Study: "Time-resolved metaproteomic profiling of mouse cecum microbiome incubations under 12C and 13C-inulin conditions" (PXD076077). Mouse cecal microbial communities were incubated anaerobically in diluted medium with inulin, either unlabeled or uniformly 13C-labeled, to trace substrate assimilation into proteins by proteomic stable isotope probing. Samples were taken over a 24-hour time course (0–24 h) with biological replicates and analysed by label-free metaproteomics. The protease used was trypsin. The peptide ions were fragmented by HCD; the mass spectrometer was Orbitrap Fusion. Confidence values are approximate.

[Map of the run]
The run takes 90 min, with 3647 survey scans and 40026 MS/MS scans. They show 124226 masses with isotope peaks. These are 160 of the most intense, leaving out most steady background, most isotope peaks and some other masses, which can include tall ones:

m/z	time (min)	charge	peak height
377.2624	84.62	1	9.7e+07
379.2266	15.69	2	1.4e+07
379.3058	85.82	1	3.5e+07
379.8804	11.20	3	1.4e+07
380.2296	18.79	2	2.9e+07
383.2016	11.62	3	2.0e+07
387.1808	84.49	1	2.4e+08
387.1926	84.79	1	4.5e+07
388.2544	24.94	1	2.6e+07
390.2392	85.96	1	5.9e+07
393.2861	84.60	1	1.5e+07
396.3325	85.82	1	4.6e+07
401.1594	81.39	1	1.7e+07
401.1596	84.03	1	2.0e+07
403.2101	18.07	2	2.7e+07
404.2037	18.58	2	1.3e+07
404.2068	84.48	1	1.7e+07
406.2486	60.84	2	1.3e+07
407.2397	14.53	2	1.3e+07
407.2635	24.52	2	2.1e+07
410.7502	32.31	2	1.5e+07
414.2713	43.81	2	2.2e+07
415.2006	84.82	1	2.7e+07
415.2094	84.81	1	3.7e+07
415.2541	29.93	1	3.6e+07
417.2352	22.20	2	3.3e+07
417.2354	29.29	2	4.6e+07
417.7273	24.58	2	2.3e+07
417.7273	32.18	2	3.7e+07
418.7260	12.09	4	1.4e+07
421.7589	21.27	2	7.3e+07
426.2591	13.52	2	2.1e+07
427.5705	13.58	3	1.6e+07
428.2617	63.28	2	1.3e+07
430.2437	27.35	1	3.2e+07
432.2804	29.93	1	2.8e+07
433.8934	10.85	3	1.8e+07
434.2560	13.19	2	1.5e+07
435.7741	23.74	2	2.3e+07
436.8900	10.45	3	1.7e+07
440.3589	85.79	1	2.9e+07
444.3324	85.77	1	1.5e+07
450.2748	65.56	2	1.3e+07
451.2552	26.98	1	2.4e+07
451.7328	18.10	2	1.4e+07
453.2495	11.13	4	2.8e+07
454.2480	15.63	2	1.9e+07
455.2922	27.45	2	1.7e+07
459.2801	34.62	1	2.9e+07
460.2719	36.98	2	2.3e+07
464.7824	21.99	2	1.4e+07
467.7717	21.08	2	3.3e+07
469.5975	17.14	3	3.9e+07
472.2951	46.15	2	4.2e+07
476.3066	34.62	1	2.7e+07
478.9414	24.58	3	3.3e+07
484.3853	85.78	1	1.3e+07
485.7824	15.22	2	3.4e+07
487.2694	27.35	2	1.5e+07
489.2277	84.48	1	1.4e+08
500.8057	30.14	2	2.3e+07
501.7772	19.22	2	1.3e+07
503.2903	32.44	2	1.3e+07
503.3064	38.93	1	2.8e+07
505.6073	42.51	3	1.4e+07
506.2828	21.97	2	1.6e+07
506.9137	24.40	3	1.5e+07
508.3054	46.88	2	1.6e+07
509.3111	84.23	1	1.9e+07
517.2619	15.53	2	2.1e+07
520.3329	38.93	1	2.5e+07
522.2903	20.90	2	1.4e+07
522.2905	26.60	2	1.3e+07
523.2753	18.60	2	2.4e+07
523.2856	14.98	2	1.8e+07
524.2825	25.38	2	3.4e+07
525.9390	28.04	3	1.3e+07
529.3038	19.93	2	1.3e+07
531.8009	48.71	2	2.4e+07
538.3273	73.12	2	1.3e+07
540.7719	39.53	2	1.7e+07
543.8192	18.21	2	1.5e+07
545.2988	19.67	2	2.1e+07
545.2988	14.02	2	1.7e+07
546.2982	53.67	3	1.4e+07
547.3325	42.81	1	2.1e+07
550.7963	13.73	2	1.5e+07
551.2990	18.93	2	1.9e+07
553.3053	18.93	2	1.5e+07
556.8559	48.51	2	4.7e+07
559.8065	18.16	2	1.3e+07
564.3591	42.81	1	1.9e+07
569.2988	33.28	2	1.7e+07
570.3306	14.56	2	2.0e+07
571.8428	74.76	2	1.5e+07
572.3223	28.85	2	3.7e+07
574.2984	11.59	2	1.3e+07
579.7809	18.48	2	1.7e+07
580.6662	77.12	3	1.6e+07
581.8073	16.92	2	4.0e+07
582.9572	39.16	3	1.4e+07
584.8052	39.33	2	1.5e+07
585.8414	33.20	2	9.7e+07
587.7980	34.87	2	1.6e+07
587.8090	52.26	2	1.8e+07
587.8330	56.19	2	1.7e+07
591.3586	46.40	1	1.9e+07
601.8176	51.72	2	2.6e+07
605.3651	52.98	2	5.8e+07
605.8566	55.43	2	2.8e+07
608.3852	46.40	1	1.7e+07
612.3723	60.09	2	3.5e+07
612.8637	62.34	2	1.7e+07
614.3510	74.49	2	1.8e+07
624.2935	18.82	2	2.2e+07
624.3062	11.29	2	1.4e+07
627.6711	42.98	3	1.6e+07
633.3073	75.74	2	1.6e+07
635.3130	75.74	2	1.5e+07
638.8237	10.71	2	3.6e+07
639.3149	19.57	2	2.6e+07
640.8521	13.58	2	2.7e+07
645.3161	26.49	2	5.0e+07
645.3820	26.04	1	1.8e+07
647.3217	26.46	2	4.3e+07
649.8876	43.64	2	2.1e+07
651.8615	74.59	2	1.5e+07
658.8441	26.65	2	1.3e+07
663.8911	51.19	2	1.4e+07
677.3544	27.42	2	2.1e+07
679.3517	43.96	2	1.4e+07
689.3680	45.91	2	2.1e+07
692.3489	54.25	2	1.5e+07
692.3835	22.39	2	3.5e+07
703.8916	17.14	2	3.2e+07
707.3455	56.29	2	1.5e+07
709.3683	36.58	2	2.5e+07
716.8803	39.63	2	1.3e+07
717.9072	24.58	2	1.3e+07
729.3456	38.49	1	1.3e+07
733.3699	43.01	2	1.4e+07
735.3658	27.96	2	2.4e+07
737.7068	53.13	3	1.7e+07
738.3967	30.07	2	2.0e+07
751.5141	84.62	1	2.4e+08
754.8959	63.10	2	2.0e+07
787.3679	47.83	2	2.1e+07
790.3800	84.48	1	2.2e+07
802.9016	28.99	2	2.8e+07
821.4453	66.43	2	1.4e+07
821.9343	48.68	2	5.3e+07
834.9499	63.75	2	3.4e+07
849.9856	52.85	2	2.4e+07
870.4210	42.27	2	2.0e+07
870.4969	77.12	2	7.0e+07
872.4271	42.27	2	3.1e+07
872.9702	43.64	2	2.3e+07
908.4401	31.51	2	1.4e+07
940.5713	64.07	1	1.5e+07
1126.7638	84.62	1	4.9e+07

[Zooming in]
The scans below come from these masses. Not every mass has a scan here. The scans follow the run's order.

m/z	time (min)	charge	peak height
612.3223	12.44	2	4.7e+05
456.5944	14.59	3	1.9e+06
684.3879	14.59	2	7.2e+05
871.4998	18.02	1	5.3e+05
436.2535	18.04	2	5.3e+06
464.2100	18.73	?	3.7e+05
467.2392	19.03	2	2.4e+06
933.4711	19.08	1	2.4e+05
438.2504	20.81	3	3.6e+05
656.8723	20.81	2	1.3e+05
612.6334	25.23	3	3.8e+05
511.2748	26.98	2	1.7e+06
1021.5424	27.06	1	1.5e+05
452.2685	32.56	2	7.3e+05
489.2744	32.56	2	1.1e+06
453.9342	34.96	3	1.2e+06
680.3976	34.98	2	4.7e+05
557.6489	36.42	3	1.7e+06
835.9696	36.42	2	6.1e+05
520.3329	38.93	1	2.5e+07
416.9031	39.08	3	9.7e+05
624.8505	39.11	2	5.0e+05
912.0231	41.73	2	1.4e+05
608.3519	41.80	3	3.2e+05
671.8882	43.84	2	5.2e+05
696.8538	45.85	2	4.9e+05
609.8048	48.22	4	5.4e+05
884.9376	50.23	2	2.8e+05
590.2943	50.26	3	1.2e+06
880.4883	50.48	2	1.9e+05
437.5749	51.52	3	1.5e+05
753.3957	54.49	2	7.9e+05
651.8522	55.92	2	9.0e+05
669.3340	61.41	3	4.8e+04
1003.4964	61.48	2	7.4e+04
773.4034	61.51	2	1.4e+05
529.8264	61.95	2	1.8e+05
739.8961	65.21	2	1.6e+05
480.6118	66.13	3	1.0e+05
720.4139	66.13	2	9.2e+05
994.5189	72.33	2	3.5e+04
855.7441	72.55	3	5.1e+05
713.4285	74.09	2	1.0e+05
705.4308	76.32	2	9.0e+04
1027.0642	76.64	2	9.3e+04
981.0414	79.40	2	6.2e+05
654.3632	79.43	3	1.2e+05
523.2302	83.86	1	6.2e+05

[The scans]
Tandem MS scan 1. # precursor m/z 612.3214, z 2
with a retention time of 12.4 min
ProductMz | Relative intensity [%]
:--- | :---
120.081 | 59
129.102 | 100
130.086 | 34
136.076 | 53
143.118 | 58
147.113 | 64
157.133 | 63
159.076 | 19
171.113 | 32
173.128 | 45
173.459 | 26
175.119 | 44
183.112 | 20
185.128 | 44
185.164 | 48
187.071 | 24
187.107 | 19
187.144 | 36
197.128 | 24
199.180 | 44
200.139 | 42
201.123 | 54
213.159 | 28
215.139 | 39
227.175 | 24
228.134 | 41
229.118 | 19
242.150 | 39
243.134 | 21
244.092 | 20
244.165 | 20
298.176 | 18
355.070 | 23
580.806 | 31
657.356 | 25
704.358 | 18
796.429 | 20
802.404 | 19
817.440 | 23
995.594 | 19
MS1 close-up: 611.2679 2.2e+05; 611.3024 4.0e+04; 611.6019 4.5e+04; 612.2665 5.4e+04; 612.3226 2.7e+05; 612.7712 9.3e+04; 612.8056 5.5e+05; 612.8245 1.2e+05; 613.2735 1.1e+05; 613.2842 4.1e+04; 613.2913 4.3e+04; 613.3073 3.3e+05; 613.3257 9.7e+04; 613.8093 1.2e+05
Top candidate: GEGAILVDHQGK
Confidence: very likely
Marked peaks: {"y1-H2O": 129.102, "y1": 147.113, "y1-NH3": 130.086, "b2": 187.071, "b3": 244.092, "y7": 796.429, "a2": 159.076, "y2-NH3": 187.107}

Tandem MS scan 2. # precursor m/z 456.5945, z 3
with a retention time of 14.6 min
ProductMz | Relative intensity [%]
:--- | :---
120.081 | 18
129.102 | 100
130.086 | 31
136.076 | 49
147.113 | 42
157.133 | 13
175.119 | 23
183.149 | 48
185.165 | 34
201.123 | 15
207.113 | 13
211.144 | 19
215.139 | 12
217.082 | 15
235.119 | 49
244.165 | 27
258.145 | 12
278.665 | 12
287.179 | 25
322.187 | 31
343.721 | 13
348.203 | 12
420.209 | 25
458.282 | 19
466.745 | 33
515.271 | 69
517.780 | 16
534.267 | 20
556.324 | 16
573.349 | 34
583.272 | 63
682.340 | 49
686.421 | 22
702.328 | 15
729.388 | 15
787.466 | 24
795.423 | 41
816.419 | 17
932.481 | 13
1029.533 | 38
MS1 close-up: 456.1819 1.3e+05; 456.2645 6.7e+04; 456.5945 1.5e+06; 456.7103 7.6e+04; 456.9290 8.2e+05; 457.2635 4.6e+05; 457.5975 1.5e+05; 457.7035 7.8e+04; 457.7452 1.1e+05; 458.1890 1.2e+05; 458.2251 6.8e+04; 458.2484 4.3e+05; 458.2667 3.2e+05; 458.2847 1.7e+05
Top candidate: KPLPHLVYGSEK
Confidence: near certain
Marked peaks: {"y1-H2O": 129.102, "y9^2": 515.271, "y5": 583.272, "internal-PH": 235.119, "y6": 682.340, "imm. Y": 136.076, "internal-PL-CO": 183.149, "y1": 147.113, "y7": 795.423, "y9": 1029.533, "b5": 573.349, "y8^2": 466.745, "y1-NH3": 130.086, "y4": 420.209, "b5^2": 287.179, "internal-PL": 211.144, "b5-NH3": 556.324, "internal-SE": 217.082, "b6^2": 343.721, "y8": 932.481, "b5-NH3^2": 278.665, "y2-H2O": 258.145, "internal-LPH": 348.203}

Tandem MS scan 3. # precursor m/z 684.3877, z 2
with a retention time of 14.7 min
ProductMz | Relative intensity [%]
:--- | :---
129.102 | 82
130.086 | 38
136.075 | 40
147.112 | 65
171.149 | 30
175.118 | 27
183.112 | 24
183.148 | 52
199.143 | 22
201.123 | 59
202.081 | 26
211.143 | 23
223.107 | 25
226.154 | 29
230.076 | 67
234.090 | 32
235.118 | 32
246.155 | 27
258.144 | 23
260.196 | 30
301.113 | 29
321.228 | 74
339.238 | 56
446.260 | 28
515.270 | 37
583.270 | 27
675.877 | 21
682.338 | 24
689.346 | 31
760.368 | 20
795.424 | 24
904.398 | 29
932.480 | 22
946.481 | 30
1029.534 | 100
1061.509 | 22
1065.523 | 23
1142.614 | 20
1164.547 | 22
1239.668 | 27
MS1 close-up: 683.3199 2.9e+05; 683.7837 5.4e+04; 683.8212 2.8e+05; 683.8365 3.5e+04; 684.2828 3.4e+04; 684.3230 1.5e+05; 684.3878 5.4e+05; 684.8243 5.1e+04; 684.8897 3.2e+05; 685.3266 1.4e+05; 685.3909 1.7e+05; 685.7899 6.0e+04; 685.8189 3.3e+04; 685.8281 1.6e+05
The same neutral mass as scan 2, at another charge and at about the same time. Recurring here: scan 2's y1, y5, y6, y7, y8, y9 and y9^2.
Top candidate: KPLPHLVYGSEK
Confidence: near certain
Marked peaks: {"y9": 1029.534, "y1-H2O": 129.102, "b3-H2O": 321.228, "y1": 147.112, "b3": 339.238, "internal-PL-CO": 183.148, "imm. Y": 136.075, "y1-NH3": 130.086, "y9^2": 515.270, "internal-PH": 235.118, "b2": 226.154, "y5": 583.270, "y11": 1239.668, "y7": 795.424, "y6": 682.338, "internal-PL": 211.143, "y2-H2O": 258.144, "y8": 932.480, "p-NH3^2": 675.877, "y10": 1142.614}

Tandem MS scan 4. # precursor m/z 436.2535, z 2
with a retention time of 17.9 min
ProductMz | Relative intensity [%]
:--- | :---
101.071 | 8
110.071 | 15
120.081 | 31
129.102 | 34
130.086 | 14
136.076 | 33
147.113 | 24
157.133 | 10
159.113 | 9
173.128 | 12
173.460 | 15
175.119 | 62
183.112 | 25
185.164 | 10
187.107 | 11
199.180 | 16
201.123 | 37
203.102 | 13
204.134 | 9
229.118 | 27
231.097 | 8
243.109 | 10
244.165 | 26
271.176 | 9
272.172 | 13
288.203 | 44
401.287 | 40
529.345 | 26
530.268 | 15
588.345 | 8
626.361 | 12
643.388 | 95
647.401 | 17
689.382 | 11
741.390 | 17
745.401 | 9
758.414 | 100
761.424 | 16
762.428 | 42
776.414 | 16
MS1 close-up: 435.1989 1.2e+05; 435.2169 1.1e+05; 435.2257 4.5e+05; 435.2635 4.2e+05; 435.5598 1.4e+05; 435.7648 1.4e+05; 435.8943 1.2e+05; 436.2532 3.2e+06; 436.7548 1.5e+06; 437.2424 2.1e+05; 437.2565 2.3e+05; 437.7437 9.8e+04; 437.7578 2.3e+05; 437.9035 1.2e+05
Top candidate: IDNQILR
Confidence: near certain
Marked peaks: {"y6": 758.414, "y5": 643.388, "y1": 175.119, "y2": 288.203, "y3": 401.287, "a2": 201.123, "b2": 229.118, "y4": 529.345, "y6-NH3": 741.390, "y5-NH3": 626.361, "internal-NQ": 243.109, "y2-NH3": 271.176, "imm. Q": 101.071}

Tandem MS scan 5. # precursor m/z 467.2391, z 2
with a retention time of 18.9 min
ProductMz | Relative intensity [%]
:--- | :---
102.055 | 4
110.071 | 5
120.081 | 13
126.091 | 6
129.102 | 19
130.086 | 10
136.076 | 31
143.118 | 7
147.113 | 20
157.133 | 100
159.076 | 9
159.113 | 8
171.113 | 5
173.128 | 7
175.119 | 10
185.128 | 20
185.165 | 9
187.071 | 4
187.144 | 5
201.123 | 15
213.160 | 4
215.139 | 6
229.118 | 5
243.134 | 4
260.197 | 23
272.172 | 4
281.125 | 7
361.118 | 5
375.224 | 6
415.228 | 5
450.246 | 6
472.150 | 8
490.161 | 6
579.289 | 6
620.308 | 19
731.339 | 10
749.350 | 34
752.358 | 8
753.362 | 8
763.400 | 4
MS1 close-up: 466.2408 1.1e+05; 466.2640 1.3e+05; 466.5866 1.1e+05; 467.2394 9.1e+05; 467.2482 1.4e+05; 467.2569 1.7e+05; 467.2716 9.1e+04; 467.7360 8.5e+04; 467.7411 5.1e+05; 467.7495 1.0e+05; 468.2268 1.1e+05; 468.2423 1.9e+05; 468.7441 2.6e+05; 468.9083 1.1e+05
Top candidate: AIEGGMDIK
Confidence: near certain
Marked peaks: {"a2": 157.133, "y7": 749.350, "y2": 260.197, "b2": 185.128, "y1": 147.113, "y1-H2O": 129.102, "y6": 620.308, "internal-DI-CO": 201.123, "y7-H2O": 731.339, "y1-NH3": 130.086, "internal-EG-CO": 159.076, "internal-IE-CO": 215.139, "y3": 375.224, "internal-GGMD": 361.118, "internal-DI": 229.118, "internal-EG": 187.071, "internal-IE": 243.134, "imm. E": 102.055}

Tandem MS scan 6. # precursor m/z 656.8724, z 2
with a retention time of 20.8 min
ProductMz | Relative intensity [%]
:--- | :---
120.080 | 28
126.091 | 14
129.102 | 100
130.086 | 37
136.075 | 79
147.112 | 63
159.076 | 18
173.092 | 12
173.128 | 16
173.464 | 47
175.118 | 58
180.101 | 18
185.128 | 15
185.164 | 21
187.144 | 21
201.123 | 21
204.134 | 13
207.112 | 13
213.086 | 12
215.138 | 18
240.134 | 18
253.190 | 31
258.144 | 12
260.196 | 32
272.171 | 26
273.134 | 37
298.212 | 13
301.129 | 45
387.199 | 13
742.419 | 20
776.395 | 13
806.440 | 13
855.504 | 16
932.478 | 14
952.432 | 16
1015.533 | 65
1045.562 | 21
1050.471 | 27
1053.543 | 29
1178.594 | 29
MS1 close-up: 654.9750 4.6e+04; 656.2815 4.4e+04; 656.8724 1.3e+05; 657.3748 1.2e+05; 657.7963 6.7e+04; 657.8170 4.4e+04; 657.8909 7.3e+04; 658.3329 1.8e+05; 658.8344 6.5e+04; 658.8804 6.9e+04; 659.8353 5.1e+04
Top candidate: KGAHIGNFVEIK
Confidence: very likely
Marked peaks: {"y1-H2O": 129.102, "y1": 147.112, "y1-NH3": 130.086, "y2": 260.196, "b10": 1053.543, "imm. F": 120.080, "b3-NH3": 240.134, "y7": 806.440}

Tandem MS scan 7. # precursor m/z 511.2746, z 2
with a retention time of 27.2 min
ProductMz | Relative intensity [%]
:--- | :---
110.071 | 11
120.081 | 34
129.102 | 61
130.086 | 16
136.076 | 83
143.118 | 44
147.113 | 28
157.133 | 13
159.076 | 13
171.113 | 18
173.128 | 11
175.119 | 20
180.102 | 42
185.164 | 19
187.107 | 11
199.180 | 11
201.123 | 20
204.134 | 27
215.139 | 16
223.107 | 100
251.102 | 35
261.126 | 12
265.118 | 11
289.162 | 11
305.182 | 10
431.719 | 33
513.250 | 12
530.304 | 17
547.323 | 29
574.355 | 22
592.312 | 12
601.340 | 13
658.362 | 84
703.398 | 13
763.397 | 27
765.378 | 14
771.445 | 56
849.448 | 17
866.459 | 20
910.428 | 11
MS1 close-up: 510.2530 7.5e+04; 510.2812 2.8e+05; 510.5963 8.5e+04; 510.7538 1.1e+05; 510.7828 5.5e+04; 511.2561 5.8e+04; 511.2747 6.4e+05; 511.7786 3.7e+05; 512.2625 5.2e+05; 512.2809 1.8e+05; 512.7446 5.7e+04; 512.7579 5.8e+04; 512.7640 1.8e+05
Top candidate: SYLGALQNR
Confidence: near certain
Marked peaks: {"a2": 223.107, "y6": 658.362, "imm. Y": 136.076, "y7": 771.445, "b2": 251.102, "y1": 175.119, "y4": 530.304, "y5": 601.340, "y2": 289.162}

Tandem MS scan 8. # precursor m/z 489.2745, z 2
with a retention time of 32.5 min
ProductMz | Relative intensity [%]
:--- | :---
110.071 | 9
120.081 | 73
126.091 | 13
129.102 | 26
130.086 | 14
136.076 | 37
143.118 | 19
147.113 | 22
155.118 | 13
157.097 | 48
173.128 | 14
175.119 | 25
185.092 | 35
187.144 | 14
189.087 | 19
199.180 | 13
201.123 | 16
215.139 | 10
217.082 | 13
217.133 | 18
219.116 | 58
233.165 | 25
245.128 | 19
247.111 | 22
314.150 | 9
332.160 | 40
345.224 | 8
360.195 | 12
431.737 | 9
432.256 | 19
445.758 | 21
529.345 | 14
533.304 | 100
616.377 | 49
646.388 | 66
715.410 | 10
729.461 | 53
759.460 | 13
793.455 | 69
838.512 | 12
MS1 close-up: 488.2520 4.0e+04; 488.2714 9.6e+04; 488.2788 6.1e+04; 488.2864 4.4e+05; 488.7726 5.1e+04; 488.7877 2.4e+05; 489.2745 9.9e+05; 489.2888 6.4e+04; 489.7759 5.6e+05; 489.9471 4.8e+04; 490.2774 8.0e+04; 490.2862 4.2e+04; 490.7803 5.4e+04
Top candidate: SPFITSGLR
Confidence: very likely
Alternative assignments: SPFITSGIR [long shot]
The I/L forms fit the peaks equally well.
Marked peaks, assuming the first: {"y5": 533.304, "imm. F": 120.081, "y7": 793.455, "y6": 646.388, "a2": 157.097, "b3": 332.160, "b2": 185.092, "y1": 175.119, "y8^2": 445.758, "internal-PF": 245.128, "internal-TS": 189.087, "y4": 432.256, "internal-PF-CO": 217.133, "internal-IT-CO": 187.144, "internal-IT": 215.139, "b3-H2O": 314.150, "y3": 345.224}

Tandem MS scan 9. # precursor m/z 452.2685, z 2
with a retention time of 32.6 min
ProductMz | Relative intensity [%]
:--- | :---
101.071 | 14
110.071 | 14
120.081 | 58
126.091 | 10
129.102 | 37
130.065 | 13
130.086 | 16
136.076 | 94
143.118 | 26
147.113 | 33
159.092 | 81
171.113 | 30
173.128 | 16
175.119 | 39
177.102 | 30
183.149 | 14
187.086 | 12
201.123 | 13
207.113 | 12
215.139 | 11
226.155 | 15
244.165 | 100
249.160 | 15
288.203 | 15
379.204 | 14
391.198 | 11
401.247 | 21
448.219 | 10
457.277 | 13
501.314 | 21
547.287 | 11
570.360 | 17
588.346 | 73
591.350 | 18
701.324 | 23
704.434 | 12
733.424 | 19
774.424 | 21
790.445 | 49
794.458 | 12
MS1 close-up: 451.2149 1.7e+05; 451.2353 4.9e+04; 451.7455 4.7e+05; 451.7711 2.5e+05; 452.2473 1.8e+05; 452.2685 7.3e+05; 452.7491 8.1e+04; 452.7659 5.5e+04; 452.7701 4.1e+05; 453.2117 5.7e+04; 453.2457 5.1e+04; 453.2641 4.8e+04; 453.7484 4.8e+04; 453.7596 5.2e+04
Top candidate: LGYLNVPK
Confidence: near certain
Marked peaks: {"y2": 244.165, "imm. Y": 136.076, "y7": 790.445, "y1-H2O": 129.102, "y1": 147.113, "b2": 171.113, "a2": 143.118, "y6": 733.424, "y5": 570.360, "y1-NH3": 130.086, "y2-H2O": 226.155, "y4": 457.277, "internal-YLN": 391.198, "internal-GYLN": 448.219}

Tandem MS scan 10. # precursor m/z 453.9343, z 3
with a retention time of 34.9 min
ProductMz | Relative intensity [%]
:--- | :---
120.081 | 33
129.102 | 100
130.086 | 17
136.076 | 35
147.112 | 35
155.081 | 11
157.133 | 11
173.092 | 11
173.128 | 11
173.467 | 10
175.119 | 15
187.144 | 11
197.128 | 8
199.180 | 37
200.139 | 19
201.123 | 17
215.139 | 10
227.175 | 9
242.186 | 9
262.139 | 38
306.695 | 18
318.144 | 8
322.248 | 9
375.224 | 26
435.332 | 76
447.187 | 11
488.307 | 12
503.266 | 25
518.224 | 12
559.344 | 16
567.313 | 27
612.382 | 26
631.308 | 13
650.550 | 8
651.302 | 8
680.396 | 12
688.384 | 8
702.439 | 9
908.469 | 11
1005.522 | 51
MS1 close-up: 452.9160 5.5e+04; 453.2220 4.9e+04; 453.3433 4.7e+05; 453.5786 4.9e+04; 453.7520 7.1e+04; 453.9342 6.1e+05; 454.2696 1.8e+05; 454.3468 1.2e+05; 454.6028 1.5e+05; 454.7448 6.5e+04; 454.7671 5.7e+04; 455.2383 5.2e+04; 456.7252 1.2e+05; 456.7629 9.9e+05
Top candidate: KLLPEEYNLLK
Confidence: very likely
Marked peaks: {"y1-H2O": 129.102, "y8": 1005.522, "y1": 147.112, "imm. Y": 136.076, "y8^2": 503.266, "y1-NH3": 130.086, "p^2": 680.396, "y3^2": 187.144, "y7": 908.469, "b2": 242.186}

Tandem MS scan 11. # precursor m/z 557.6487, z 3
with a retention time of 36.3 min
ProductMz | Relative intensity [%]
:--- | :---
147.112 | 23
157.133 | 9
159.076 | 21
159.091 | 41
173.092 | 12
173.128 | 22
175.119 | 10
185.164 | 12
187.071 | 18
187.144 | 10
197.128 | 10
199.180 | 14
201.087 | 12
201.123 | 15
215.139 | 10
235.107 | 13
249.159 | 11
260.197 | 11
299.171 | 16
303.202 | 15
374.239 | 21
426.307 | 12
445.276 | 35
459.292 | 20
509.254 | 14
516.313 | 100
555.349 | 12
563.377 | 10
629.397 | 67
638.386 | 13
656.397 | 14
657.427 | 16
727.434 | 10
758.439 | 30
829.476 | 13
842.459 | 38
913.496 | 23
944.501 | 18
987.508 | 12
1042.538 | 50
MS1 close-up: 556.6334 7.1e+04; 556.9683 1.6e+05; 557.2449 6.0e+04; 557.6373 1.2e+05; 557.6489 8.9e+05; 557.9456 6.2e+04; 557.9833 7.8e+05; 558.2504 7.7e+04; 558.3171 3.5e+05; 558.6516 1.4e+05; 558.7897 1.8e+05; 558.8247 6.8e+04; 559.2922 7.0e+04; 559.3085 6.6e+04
Top candidate: KVVVETADAEIAAAGVK
Confidence: near certain
Marked peaks: {"y6": 516.313, "y7": 629.397, "b10": 1042.538, "b8": 842.459, "y5": 445.276, "y8": 758.439, "b9": 913.496, "y1": 147.112, "internal-AD-CO": 159.076, "y4": 374.239, "y10": 944.501, "internal-AD": 187.071, "internal-AAGV": 299.171, "y3": 303.202, "b6": 656.397, "b6-H2O": 638.386, "y9": 829.476, "b4": 426.307, "internal-TA": 173.092, "b5": 555.349, "internal-AE": 201.087, "b7": 727.434}

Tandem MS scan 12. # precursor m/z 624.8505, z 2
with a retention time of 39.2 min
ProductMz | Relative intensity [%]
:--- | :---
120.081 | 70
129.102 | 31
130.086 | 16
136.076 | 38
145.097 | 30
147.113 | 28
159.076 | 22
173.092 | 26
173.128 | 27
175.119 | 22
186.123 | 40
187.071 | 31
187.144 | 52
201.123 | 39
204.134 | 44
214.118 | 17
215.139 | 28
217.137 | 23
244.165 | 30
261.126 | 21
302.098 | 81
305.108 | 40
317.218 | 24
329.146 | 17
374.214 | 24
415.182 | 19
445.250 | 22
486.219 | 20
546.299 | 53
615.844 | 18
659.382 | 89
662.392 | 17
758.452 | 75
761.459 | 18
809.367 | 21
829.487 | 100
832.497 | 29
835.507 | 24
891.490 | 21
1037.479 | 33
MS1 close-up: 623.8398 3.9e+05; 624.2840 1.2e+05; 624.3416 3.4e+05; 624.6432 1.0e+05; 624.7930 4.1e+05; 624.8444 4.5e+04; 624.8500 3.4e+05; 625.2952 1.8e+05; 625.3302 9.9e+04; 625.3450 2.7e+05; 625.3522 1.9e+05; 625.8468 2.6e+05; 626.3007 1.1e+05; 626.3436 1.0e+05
Top candidate: EEGLNVIHLPK
Confidence: toss-up
Marked peaks: {"y1-H2O": 129.102, "y2": 244.165, "y1": 147.113, "p-H2O^2": 615.844, "y1-NH3": 130.086}

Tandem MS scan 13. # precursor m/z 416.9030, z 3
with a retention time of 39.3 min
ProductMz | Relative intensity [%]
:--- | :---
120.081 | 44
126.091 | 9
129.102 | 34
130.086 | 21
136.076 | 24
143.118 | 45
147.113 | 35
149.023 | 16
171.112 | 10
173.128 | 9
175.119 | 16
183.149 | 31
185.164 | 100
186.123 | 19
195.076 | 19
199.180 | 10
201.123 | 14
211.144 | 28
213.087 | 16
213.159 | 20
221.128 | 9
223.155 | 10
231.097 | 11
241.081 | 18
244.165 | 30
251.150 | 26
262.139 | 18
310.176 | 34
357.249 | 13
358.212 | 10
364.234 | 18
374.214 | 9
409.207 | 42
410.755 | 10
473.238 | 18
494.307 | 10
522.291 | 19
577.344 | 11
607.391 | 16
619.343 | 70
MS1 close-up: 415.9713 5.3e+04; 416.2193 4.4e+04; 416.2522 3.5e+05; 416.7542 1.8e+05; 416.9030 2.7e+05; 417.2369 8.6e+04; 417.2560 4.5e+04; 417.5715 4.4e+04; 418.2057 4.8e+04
Top candidate: EEGLNVIHLPK
Confidence: near certain
Marked peaks: {"y1": 147.113, "y1-H2O": 129.102, "y2": 244.165, "y1-NH3": 130.086, "b2-H2O": 241.081, "y5": 607.391, "y3": 357.249, "a2": 231.097, "y4": 494.307, "y7^2": 410.755}

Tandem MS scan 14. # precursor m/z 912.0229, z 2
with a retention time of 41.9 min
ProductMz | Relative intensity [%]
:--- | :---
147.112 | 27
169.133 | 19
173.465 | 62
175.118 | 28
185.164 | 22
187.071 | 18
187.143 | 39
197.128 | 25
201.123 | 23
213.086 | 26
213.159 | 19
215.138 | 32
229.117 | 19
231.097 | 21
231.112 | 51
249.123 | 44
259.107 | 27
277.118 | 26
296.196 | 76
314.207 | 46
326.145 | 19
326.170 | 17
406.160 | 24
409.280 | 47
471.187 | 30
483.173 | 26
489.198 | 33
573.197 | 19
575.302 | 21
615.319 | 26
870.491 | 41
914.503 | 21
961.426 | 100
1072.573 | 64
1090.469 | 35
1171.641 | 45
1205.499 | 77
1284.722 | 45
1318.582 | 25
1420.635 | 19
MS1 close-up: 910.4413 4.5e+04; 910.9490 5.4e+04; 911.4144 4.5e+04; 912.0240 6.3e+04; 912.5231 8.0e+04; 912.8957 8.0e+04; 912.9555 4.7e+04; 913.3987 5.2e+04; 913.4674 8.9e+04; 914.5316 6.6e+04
Top candidate: DKPVVIVGTSVLPQGSAR
Confidence: very likely
Marked peaks: {"y11": 1072.573, "y13": 1284.722, "y12": 1171.641, "y1": 175.118, "y6": 615.319, "y9": 914.503}

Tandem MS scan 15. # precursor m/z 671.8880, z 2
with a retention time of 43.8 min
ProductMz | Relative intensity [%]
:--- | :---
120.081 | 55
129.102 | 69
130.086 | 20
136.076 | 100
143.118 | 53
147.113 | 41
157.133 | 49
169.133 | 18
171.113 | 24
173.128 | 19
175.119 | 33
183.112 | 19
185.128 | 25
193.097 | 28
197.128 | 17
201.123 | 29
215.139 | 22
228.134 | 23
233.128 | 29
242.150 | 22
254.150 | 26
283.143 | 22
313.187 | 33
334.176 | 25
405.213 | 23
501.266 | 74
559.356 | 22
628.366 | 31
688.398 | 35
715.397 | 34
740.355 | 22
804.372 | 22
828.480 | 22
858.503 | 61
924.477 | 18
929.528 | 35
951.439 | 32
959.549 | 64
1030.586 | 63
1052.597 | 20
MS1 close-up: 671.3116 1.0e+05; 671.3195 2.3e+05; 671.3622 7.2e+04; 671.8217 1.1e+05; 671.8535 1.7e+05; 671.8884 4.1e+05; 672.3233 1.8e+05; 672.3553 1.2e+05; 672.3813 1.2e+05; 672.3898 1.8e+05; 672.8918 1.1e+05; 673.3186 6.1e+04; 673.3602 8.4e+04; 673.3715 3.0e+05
Top candidate: ALQATGLEVTAIR
Confidence: near certain
Marked peaks: {"y9": 959.549, "y10": 1030.586, "y8": 858.503, "a2": 157.133, "y6": 688.398, "y1": 175.119, "b3": 313.187, "b2": 185.128, "y5": 559.356}

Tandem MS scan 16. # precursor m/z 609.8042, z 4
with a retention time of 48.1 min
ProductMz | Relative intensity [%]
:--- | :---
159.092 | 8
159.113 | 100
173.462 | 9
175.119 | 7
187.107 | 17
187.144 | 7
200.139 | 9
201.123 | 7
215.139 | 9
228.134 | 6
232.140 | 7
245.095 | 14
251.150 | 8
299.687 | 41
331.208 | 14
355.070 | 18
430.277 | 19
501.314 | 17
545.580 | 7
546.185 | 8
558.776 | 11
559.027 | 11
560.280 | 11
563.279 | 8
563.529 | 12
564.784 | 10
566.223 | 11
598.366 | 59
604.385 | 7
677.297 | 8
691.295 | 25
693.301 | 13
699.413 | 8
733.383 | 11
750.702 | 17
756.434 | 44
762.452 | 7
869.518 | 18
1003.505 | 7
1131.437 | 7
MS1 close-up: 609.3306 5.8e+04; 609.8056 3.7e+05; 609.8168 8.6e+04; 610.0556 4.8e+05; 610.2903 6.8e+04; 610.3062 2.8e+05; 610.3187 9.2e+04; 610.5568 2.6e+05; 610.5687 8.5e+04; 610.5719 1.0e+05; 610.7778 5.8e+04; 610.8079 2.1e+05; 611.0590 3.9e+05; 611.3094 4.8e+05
Top candidate: SVPM(ox)DGEYGLHDIHIGTPAVVGR
Confidence: toss-up
Alternative assignments: SVPM(ox)DGEYGLHDLHIGTPAVVGR [toss-up]
The I/L forms fit the peaks equally well.
Marked peaks, assuming the first: {"a2": 159.113, "y6": 598.366, "y8": 756.434, "y6^2": 299.687, "y4": 430.277, "y9": 869.518, "b2": 187.107, "y21^3": 750.702, "y5": 501.314, "internal-PM(ox)": 245.095, "y3": 331.208, "y21^4 iso1": 563.529, "y7": 699.413, "internal-LH": 251.150, "y21^4": 563.279, "internal-PM(ox)DGE": 546.185, "y19^2": 1003.505, "y1": 175.119, "y2": 232.140}

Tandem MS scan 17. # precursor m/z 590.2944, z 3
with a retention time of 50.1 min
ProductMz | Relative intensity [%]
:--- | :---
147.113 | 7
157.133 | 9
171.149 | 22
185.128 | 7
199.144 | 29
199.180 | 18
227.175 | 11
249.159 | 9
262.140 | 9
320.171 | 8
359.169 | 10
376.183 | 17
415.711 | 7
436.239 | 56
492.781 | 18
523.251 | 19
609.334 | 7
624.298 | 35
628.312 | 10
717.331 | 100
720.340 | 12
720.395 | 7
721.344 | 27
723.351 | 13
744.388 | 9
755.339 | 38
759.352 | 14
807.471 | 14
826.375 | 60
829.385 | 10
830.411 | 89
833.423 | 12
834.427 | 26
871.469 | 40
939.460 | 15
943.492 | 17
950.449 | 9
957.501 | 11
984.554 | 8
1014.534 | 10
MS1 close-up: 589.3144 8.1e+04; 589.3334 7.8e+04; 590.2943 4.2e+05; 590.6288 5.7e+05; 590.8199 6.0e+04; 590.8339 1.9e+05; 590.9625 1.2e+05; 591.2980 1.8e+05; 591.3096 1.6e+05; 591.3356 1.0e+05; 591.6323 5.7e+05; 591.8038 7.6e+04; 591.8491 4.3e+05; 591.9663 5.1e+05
Top candidate: YRPNADIIAMTFNDK
Confidence: near certain
Marked peaks: {"b6": 717.331, "b7": 830.411, "y7": 826.375, "y6": 755.339, "y5": 624.298, "y4": 523.251, "internal-II-CO": 199.180, "y3": 376.183, "b8": 943.492, "y8": 939.460, "internal-II": 227.175, "b9": 1014.534, "b6^2": 359.169, "y2": 262.140, "internal-IA-CO": 157.133, "b2": 320.171, "b7^2": 415.711, "internal-IA": 185.128, "y1": 147.113}

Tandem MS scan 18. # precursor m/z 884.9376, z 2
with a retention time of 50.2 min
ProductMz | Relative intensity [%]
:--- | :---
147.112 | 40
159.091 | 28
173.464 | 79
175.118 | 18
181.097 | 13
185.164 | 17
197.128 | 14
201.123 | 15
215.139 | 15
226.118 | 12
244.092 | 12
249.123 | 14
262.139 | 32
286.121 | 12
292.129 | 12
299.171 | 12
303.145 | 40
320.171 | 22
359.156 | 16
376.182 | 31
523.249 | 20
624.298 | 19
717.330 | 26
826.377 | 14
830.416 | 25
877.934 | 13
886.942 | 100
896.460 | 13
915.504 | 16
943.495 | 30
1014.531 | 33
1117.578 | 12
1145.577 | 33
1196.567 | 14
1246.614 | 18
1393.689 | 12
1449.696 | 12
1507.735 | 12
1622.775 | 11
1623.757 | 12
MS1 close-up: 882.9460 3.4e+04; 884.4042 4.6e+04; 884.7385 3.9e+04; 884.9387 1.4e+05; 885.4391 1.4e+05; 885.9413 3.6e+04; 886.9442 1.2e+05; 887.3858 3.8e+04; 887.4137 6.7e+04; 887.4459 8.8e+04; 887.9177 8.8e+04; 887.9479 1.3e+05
The same neutral mass as scan 17, in a different charge state and at about the same time. Recurring here: scan 17's b8, b9, y1, y2, y3, y4, y5 and y7.
Top candidate: YRPNADIIAMTFNDK
Confidence: near certain
Marked peaks: {"y1": 147.112, "b2-NH3": 303.145, "b10": 1145.577, "b9": 1014.531, "y2": 262.139, "y3": 376.182, "b8": 943.495, "b6": 717.330, "b7": 830.416, "b2": 320.171, "y4": 523.249, "y5": 624.298, "b11": 1246.614, "a8": 915.504, "y3-NH3": 359.156, "internal-TF": 249.123, "y7": 826.377, "y13": 1449.696, "a10": 1117.578, "b13": 1507.735, "b12": 1393.689, "b14": 1622.775}

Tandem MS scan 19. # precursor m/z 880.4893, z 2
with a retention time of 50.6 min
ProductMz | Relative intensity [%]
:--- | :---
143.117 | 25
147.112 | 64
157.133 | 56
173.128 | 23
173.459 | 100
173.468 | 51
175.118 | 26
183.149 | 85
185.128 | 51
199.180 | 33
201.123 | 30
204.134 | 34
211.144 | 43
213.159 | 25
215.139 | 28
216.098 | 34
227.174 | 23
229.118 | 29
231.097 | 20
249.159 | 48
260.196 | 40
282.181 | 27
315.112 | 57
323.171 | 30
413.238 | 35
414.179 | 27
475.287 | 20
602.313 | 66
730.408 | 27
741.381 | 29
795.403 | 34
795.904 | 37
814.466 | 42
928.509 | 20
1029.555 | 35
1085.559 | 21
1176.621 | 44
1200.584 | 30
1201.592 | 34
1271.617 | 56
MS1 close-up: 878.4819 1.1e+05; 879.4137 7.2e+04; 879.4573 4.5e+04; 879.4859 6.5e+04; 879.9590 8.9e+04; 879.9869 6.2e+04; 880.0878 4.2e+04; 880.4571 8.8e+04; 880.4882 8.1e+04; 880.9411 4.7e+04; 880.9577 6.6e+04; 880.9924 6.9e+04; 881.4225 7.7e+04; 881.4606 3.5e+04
Top candidate: none found

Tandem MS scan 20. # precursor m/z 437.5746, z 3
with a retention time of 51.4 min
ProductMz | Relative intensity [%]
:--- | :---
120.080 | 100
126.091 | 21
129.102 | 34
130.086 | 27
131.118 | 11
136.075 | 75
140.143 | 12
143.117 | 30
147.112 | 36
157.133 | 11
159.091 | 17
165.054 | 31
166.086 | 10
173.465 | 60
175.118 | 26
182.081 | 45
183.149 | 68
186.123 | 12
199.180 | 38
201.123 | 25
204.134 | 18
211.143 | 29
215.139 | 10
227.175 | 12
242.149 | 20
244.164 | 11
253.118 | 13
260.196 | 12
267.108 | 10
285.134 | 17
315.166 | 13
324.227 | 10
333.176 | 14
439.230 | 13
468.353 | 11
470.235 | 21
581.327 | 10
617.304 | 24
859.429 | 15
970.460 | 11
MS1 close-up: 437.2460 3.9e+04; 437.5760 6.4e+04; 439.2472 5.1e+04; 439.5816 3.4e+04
Top candidate: PLLQEIFHEGK
Confidence: near certain
Marked peaks: {"imm. F": 120.080, "a2": 183.149, "internal-LL-CO": 199.180, "y1": 147.112, "y1-H2O": 129.102, "b2": 211.143, "y1-NH3": 130.086, "y5": 617.304, "y4": 470.235, "internal-LQ": 242.149, "y2": 204.134, "internal-FH": 285.134, "y7": 859.429, "y3": 333.176, "y3-H2O": 315.166, "internal-LL": 227.175, "y2-H2O": 186.123, "y8-NH3": 970.460, "internal-HE": 267.108, "b3": 324.227, "b5": 581.327}

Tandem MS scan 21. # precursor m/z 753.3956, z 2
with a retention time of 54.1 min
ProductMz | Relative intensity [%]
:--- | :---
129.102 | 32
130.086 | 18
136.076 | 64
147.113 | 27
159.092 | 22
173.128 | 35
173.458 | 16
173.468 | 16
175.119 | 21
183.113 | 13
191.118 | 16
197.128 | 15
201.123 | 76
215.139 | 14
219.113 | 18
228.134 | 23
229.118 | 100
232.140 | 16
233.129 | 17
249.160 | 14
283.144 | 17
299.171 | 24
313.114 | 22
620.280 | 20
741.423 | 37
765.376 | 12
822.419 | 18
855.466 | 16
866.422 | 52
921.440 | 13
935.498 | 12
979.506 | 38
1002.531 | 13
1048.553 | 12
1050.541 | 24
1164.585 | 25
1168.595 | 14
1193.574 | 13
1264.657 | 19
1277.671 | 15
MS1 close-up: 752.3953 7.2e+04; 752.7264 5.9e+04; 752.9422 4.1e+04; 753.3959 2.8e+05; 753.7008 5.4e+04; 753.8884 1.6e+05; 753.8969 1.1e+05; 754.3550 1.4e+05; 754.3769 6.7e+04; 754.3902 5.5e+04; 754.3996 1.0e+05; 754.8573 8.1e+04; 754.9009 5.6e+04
Top candidate: VELNALTQEDFVK
Confidence: near certain
Marked peaks: {"b2": 229.118, "a2": 201.123, "y7": 866.422, "y8": 979.506, "y1-H2O": 129.102, "y1": 147.113, "y10": 1164.585, "internal-LNA": 299.171, "y9": 1050.541, "internal-LN": 228.134, "y1-NH3": 130.086, "y11": 1277.671, "internal-LT-H2O": 197.128, "internal-LT": 215.139, "y6": 765.376}

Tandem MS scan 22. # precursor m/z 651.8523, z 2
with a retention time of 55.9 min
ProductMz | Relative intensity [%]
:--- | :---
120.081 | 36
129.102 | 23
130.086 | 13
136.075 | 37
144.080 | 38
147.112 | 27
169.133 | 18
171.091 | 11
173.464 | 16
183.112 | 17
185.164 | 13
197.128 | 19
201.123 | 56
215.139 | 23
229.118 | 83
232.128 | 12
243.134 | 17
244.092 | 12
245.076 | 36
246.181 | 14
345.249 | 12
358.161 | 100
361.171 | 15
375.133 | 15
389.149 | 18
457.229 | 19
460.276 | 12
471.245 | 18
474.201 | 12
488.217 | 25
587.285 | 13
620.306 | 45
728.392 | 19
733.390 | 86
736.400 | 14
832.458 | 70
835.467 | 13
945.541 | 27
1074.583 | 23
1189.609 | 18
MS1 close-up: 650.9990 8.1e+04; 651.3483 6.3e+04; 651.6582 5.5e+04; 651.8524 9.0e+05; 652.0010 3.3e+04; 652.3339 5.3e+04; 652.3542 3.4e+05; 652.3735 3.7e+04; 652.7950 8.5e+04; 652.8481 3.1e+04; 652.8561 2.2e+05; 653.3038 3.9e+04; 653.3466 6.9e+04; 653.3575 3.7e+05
Top candidate: IDELVIC(cam)DVVK
Confidence: near certain
Marked peaks: {"b3": 358.161, "y6": 733.390, "b2": 229.118, "y7": 832.458, "a2": 201.123, "y5": 620.306, "internal-DE": 245.076, "y8": 945.541, "y1": 147.112, "internal-VIC(cam)D": 488.217, "y1-H2O": 129.102, "y9": 1074.583, "internal-EL-CO": 215.139, "internal-DELV": 457.229, "y10": 1189.609, "b4": 471.245, "internal-IC(cam)D": 389.149, "internal-EL": 243.134, "internal-C(cam)DV": 375.133, "y2": 246.181, "y1-NH3": 130.086, "y3": 345.249, "internal-C(cam)DVV": 474.201, "y4": 460.276}

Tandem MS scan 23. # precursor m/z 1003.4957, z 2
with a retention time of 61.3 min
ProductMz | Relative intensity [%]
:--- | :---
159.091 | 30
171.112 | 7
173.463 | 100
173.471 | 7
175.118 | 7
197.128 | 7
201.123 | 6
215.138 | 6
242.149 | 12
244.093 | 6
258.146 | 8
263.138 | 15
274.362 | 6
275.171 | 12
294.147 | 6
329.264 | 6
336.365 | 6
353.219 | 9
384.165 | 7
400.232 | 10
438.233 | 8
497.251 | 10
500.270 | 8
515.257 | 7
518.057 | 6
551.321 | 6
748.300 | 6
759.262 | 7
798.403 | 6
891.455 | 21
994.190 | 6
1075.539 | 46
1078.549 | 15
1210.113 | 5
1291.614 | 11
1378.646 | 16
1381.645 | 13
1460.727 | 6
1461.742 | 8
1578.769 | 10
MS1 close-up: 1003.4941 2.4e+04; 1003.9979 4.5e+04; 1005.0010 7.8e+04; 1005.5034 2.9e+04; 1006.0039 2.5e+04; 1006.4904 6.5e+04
Top candidate: IGAWSLSSEPSPQDLYGAK
Confidence: near certain
Marked peaks: {"y10": 1075.539, "imm. W": 159.091, "y8": 891.455, "y13": 1378.646, "b3": 242.149, "y3": 275.171, "y12": 1291.614, "b5-H2O": 497.251, "y15": 1578.769, "y4": 438.233, "y3-NH3": 258.146, "b5": 515.257, "b2": 171.112, "y5": 551.321, "internal-QD": 244.093, "y2-NH3": 201.123}

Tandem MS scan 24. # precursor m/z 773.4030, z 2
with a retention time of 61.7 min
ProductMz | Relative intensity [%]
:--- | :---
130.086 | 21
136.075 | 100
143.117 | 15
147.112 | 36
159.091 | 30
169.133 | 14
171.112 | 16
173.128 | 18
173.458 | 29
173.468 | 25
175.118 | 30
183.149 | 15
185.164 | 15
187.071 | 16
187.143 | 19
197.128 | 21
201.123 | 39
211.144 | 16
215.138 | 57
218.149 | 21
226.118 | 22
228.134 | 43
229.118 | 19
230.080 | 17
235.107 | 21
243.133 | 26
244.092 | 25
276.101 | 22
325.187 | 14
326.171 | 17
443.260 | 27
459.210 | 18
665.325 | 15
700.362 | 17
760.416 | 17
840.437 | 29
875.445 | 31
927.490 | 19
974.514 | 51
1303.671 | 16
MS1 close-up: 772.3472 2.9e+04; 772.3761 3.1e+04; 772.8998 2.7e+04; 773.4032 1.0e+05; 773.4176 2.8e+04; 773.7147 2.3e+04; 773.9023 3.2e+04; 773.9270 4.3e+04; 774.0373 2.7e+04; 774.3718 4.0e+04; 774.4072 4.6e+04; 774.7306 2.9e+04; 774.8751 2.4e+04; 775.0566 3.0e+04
Top candidate: EITDIVDGAISGEVK
Confidence: very likely
Marked peaks: {"a2": 215.138, "y10": 974.514, "y1": 147.112, "y9": 875.445, "b2": 243.133, "internal-DGA": 244.092, "y1-NH3": 130.086, "b4": 459.210, "y8": 760.416, "b3-H2O": 326.171, "y14-NH3^2": 700.362, "y13": 1303.671}

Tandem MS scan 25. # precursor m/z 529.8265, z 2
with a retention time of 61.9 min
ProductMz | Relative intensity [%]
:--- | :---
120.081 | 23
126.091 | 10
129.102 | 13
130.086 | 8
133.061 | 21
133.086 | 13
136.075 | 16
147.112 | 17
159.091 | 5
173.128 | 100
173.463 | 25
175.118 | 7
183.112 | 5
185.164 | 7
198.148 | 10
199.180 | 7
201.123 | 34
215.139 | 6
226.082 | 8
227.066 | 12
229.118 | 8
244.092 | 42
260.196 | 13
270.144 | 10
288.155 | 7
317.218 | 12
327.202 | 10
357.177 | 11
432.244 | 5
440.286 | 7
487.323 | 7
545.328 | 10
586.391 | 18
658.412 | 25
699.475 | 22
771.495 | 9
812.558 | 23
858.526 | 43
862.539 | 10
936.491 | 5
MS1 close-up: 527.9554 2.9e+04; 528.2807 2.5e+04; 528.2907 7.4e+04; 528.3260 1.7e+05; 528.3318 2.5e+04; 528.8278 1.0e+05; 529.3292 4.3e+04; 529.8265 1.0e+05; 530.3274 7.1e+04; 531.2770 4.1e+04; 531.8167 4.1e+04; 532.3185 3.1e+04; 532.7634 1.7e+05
Top candidate: SLSILIDGLK
Confidence: near certain
Marked peaks: {"a2": 173.128, "y8": 858.526, "b2": 201.123, "y6": 658.412, "y1": 147.112, "y1-H2O": 129.102, "y2": 260.196, "y3": 317.218, "b3-H2O": 270.144, "y5": 545.328, "y7": 771.495, "internal-ID": 229.118, "y1-NH3": 130.086, "b3": 288.155, "y4": 432.244, "b2-H2O": 183.112}

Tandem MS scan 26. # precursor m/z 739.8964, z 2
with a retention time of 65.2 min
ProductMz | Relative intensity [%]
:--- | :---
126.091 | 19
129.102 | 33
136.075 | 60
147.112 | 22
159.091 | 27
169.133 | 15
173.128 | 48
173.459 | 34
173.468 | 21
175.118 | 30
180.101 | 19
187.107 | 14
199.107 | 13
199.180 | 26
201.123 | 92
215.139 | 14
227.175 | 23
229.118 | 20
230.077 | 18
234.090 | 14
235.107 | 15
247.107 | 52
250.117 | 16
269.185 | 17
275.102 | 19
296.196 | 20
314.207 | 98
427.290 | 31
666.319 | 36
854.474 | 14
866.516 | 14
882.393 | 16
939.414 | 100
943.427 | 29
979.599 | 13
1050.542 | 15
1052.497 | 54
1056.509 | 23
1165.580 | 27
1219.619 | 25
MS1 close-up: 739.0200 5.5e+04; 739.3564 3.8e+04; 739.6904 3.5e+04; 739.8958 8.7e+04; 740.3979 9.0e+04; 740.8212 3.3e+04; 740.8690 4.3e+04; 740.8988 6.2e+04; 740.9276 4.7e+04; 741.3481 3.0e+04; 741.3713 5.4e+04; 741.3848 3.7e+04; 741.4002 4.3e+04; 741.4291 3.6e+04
Top candidate: SLLLLGTDTGEFGR
Confidence: toss-up
Alternative assignments: SILLLGTDTGEFGR [toss-up]
The I/L forms fit the peaks equally well.
Marked peaks, assuming the first: {"y9": 939.414, "b3": 314.207, "b2": 201.123, "y10": 1052.497, "a2": 173.128, "y6": 666.319, "b4": 427.290, "y1": 175.118, "y11": 1165.580, "internal-LL-CO": 199.180, "internal-LL": 227.175, "b3-H2O": 296.196, "y8": 882.393}

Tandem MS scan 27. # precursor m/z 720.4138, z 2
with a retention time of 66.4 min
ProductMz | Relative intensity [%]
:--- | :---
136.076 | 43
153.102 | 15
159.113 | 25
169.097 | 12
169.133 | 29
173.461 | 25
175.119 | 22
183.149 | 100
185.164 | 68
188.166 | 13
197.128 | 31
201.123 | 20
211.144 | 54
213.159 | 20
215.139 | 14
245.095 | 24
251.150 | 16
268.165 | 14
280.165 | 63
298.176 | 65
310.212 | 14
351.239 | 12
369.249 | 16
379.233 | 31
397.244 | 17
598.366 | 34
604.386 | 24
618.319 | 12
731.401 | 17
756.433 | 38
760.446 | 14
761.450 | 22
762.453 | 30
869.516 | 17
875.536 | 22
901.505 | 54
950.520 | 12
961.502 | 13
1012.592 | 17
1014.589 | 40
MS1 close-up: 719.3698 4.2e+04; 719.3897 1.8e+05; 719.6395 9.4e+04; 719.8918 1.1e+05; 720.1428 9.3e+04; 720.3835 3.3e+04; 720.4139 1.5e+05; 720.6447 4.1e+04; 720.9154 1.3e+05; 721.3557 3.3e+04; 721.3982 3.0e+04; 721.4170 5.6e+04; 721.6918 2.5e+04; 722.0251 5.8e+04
Top candidate: TGAPVIGLIDSAGLR
Confidence: very likely
Marked peaks: {"y9": 901.505, "y10": 1014.589, "y1": 175.119, "y7": 731.401, "y6": 618.319}

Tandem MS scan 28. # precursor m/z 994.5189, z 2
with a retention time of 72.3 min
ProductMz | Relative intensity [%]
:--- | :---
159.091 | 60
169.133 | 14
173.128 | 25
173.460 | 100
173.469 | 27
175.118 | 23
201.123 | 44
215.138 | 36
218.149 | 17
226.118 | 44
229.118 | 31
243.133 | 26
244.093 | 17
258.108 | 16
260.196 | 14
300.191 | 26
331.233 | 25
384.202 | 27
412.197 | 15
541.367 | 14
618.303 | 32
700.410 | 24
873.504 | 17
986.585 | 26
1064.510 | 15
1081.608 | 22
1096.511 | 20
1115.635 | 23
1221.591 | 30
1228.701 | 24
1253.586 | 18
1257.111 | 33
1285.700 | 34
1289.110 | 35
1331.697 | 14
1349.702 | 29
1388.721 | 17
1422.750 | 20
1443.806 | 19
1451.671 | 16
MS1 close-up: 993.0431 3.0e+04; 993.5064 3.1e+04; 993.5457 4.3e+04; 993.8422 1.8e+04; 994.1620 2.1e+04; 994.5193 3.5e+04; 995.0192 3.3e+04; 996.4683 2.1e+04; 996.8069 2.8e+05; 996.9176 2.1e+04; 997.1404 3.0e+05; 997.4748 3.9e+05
Top candidate: TVVWNGPM(ox)GVFENPILAK
Confidence: very likely
Marked peaks: {"imm. W": 159.091, "b2": 201.123, "b3": 300.191, "y3": 331.233, "a2": 173.128, "y2": 218.149, "y13": 1388.721, "y12": 1331.697, "y5": 541.367}
Likely also present: EIIDASQLELTENVVAIK [z=2] - b2 243.133, y2 260.196, y8 873.504, y9 986.585, y10 1115.635, y13 1443.806

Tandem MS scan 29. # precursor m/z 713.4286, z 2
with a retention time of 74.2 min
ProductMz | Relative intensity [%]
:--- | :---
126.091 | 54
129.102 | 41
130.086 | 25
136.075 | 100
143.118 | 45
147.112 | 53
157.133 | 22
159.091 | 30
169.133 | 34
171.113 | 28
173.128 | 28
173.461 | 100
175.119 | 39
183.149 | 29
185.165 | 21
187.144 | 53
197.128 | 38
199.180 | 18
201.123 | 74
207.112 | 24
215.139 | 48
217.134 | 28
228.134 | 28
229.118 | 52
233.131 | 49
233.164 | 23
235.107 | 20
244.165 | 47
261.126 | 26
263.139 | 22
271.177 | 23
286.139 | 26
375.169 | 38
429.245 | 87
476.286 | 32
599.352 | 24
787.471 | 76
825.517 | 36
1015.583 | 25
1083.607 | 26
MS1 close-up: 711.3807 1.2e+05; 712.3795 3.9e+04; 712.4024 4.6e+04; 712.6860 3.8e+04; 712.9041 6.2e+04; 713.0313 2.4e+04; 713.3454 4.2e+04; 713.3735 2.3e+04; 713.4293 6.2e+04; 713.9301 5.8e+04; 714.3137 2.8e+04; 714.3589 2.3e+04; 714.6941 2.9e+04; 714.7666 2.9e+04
Top candidate: M(ox)INLILLGLPGAGK
Confidence: very likely
Marked peaks: {"y5": 429.245, "y1": 147.112, "a2": 233.131, "y1-H2O": 129.102, "b2-CH4SO": 197.128, "b3": 375.169, "y9": 825.517, "b2": 261.126, "y1-NH3": 130.086, "y7": 599.352}

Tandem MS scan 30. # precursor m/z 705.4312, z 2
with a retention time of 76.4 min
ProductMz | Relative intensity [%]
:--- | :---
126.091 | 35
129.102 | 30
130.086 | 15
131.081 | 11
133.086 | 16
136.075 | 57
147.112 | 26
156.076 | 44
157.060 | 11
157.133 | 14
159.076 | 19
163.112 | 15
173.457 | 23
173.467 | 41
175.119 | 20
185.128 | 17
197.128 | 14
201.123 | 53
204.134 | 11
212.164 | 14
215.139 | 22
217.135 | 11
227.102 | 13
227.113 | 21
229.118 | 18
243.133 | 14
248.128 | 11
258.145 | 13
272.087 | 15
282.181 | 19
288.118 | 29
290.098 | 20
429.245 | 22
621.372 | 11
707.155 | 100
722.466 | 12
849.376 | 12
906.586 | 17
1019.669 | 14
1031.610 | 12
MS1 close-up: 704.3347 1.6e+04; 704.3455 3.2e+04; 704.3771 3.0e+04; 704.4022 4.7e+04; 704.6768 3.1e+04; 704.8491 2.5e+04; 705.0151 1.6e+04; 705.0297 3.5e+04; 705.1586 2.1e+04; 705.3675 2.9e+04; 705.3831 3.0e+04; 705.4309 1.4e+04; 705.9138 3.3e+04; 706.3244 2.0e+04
Top candidate: MINLILLGLPGAGK
Confidence: toss-up
Marked peaks: {"y1-H2O": 129.102, "y1": 147.112, "y5": 429.245, "y1-NH3": 130.086, "y3-NH3": 258.145, "y2": 204.134, "a2": 217.135}

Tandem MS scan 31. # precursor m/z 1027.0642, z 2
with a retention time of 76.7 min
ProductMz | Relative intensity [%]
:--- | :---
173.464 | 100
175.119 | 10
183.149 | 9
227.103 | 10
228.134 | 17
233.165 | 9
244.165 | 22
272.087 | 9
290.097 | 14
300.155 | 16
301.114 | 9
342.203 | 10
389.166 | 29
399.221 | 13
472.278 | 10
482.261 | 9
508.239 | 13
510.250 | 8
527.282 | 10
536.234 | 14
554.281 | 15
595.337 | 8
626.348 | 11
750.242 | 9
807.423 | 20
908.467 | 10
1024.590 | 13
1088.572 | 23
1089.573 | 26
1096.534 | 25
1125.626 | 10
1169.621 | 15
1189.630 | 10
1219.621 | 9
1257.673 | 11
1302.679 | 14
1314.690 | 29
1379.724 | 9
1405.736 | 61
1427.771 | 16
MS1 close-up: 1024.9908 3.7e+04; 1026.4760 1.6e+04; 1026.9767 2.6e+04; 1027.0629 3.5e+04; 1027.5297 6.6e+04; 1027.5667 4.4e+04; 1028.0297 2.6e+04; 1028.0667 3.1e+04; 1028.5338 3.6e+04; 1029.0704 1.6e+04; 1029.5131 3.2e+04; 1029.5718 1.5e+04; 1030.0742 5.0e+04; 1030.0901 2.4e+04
Top candidate: GEIVQVIGPVVDVEFPLDK
Confidence: very likely
Marked peaks: {"y12": 1314.690, "b3": 300.155, "y13": 1427.771, "b4": 399.221, "y11": 1257.673, "b6": 626.348, "b12-NH3": 1189.630, "y4": 472.278, "b5": 527.282, "b5-NH3": 510.250}

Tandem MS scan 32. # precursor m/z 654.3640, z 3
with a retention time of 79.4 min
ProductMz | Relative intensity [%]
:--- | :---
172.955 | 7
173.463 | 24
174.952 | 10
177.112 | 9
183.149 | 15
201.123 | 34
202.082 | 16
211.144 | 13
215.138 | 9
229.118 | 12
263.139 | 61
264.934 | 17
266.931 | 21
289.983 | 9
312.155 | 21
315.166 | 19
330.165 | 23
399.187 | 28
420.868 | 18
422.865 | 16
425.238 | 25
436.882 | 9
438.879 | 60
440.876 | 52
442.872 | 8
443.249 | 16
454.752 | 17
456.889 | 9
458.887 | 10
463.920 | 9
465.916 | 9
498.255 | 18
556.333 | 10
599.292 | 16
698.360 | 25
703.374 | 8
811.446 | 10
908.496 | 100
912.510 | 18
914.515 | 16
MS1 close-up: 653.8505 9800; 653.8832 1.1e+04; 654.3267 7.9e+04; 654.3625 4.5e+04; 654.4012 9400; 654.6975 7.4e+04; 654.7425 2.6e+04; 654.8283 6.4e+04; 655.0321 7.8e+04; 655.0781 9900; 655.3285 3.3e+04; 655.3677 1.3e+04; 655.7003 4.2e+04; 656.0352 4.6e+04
Top candidate: DLTLIPTAEVPLVNYFR
Confidence: near certain
Marked peaks: {"y7": 908.496, "a2": 201.123, "internal-PTAE": 399.187, "b4-H2O": 425.238, "y5": 698.360, "b3": 330.165, "b3-H2O": 312.155, "internal-PTAEV": 498.255, "y7^2": 454.752, "y4": 599.292, "b4": 443.249, "y16-H2O^2": 914.515, "internal-IP-CO": 183.149, "internal-IP": 211.144, "b2": 229.118, "b5": 556.333, "y6": 811.446, "internal-LT": 215.138, "y12^2": 703.374}

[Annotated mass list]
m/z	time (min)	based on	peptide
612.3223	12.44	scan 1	GEGAILVDHQGK
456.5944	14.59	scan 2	KPLPHLVYGSEK
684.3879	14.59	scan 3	KPLPHLVYGSEK
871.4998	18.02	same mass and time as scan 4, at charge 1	IDNQILR
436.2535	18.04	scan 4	IDNQILR
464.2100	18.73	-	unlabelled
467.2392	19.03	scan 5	AIEGGMDIK
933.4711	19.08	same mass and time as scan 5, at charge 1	AIEGGMDIK
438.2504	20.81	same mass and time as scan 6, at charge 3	KGAHIGNFVEIK
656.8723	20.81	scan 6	KGAHIGNFVEIK
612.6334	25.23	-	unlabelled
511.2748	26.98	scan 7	SYLGALQNR
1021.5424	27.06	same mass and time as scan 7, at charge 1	SYLGALQNR
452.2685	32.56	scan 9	LGYLNVPK
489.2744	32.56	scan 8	SPFITSGLR
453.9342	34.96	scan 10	KLLPEEYNLLK
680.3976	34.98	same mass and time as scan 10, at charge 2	KLLPEEYNLLK
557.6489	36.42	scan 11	KVVVETADAEIAAAGVK
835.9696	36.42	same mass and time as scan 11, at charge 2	KVVVETADAEIAAAGVK
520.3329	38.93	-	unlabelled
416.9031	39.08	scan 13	EEGLNVIHLPK
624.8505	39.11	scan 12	EEGLNVIHLPK (uncertain)
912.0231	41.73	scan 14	DKPVVIVGTSVLPQGSAR
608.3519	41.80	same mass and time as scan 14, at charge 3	DKPVVIVGTSVLPQGSAR
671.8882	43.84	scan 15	ALQATGLEVTAIR
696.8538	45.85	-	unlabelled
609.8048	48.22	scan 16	SVPM(ox)DGEYGLHDIHIGTPAVVGR (I or L uncertain)
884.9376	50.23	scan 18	YRPNADIIAMTFNDK
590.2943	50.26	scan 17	YRPNADIIAMTFNDK
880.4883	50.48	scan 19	unlabelled
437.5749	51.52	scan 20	PLLQEIFHEGK
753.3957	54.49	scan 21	VELNALTQEDFVK
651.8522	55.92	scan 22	IDELVIC(cam)DVVK
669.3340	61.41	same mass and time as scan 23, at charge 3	IGAWSLSSEPSPQDLYGAK
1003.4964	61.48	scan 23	IGAWSLSSEPSPQDLYGAK
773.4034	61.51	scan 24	EITDIVDGAISGEVK
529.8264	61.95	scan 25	SLSILIDGLK
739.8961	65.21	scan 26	SLLLLGTDTGEFGR (I or L uncertain)
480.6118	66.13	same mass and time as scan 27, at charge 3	TGAPVIGLIDSAGLR
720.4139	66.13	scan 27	TGAPVIGLIDSAGLR
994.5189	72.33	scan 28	TVVWNGPM(ox)GVFENPILAK
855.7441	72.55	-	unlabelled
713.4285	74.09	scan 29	M(ox)INLILLGLPGAGK
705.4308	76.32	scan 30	MINLILLGLPGAGK (uncertain)
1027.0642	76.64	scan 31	GEIVQVIGPVVDVEFPLDK
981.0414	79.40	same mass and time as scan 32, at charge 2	DLTLIPTAEVPLVNYFR
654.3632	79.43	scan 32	DLTLIPTAEVPLVNYFR
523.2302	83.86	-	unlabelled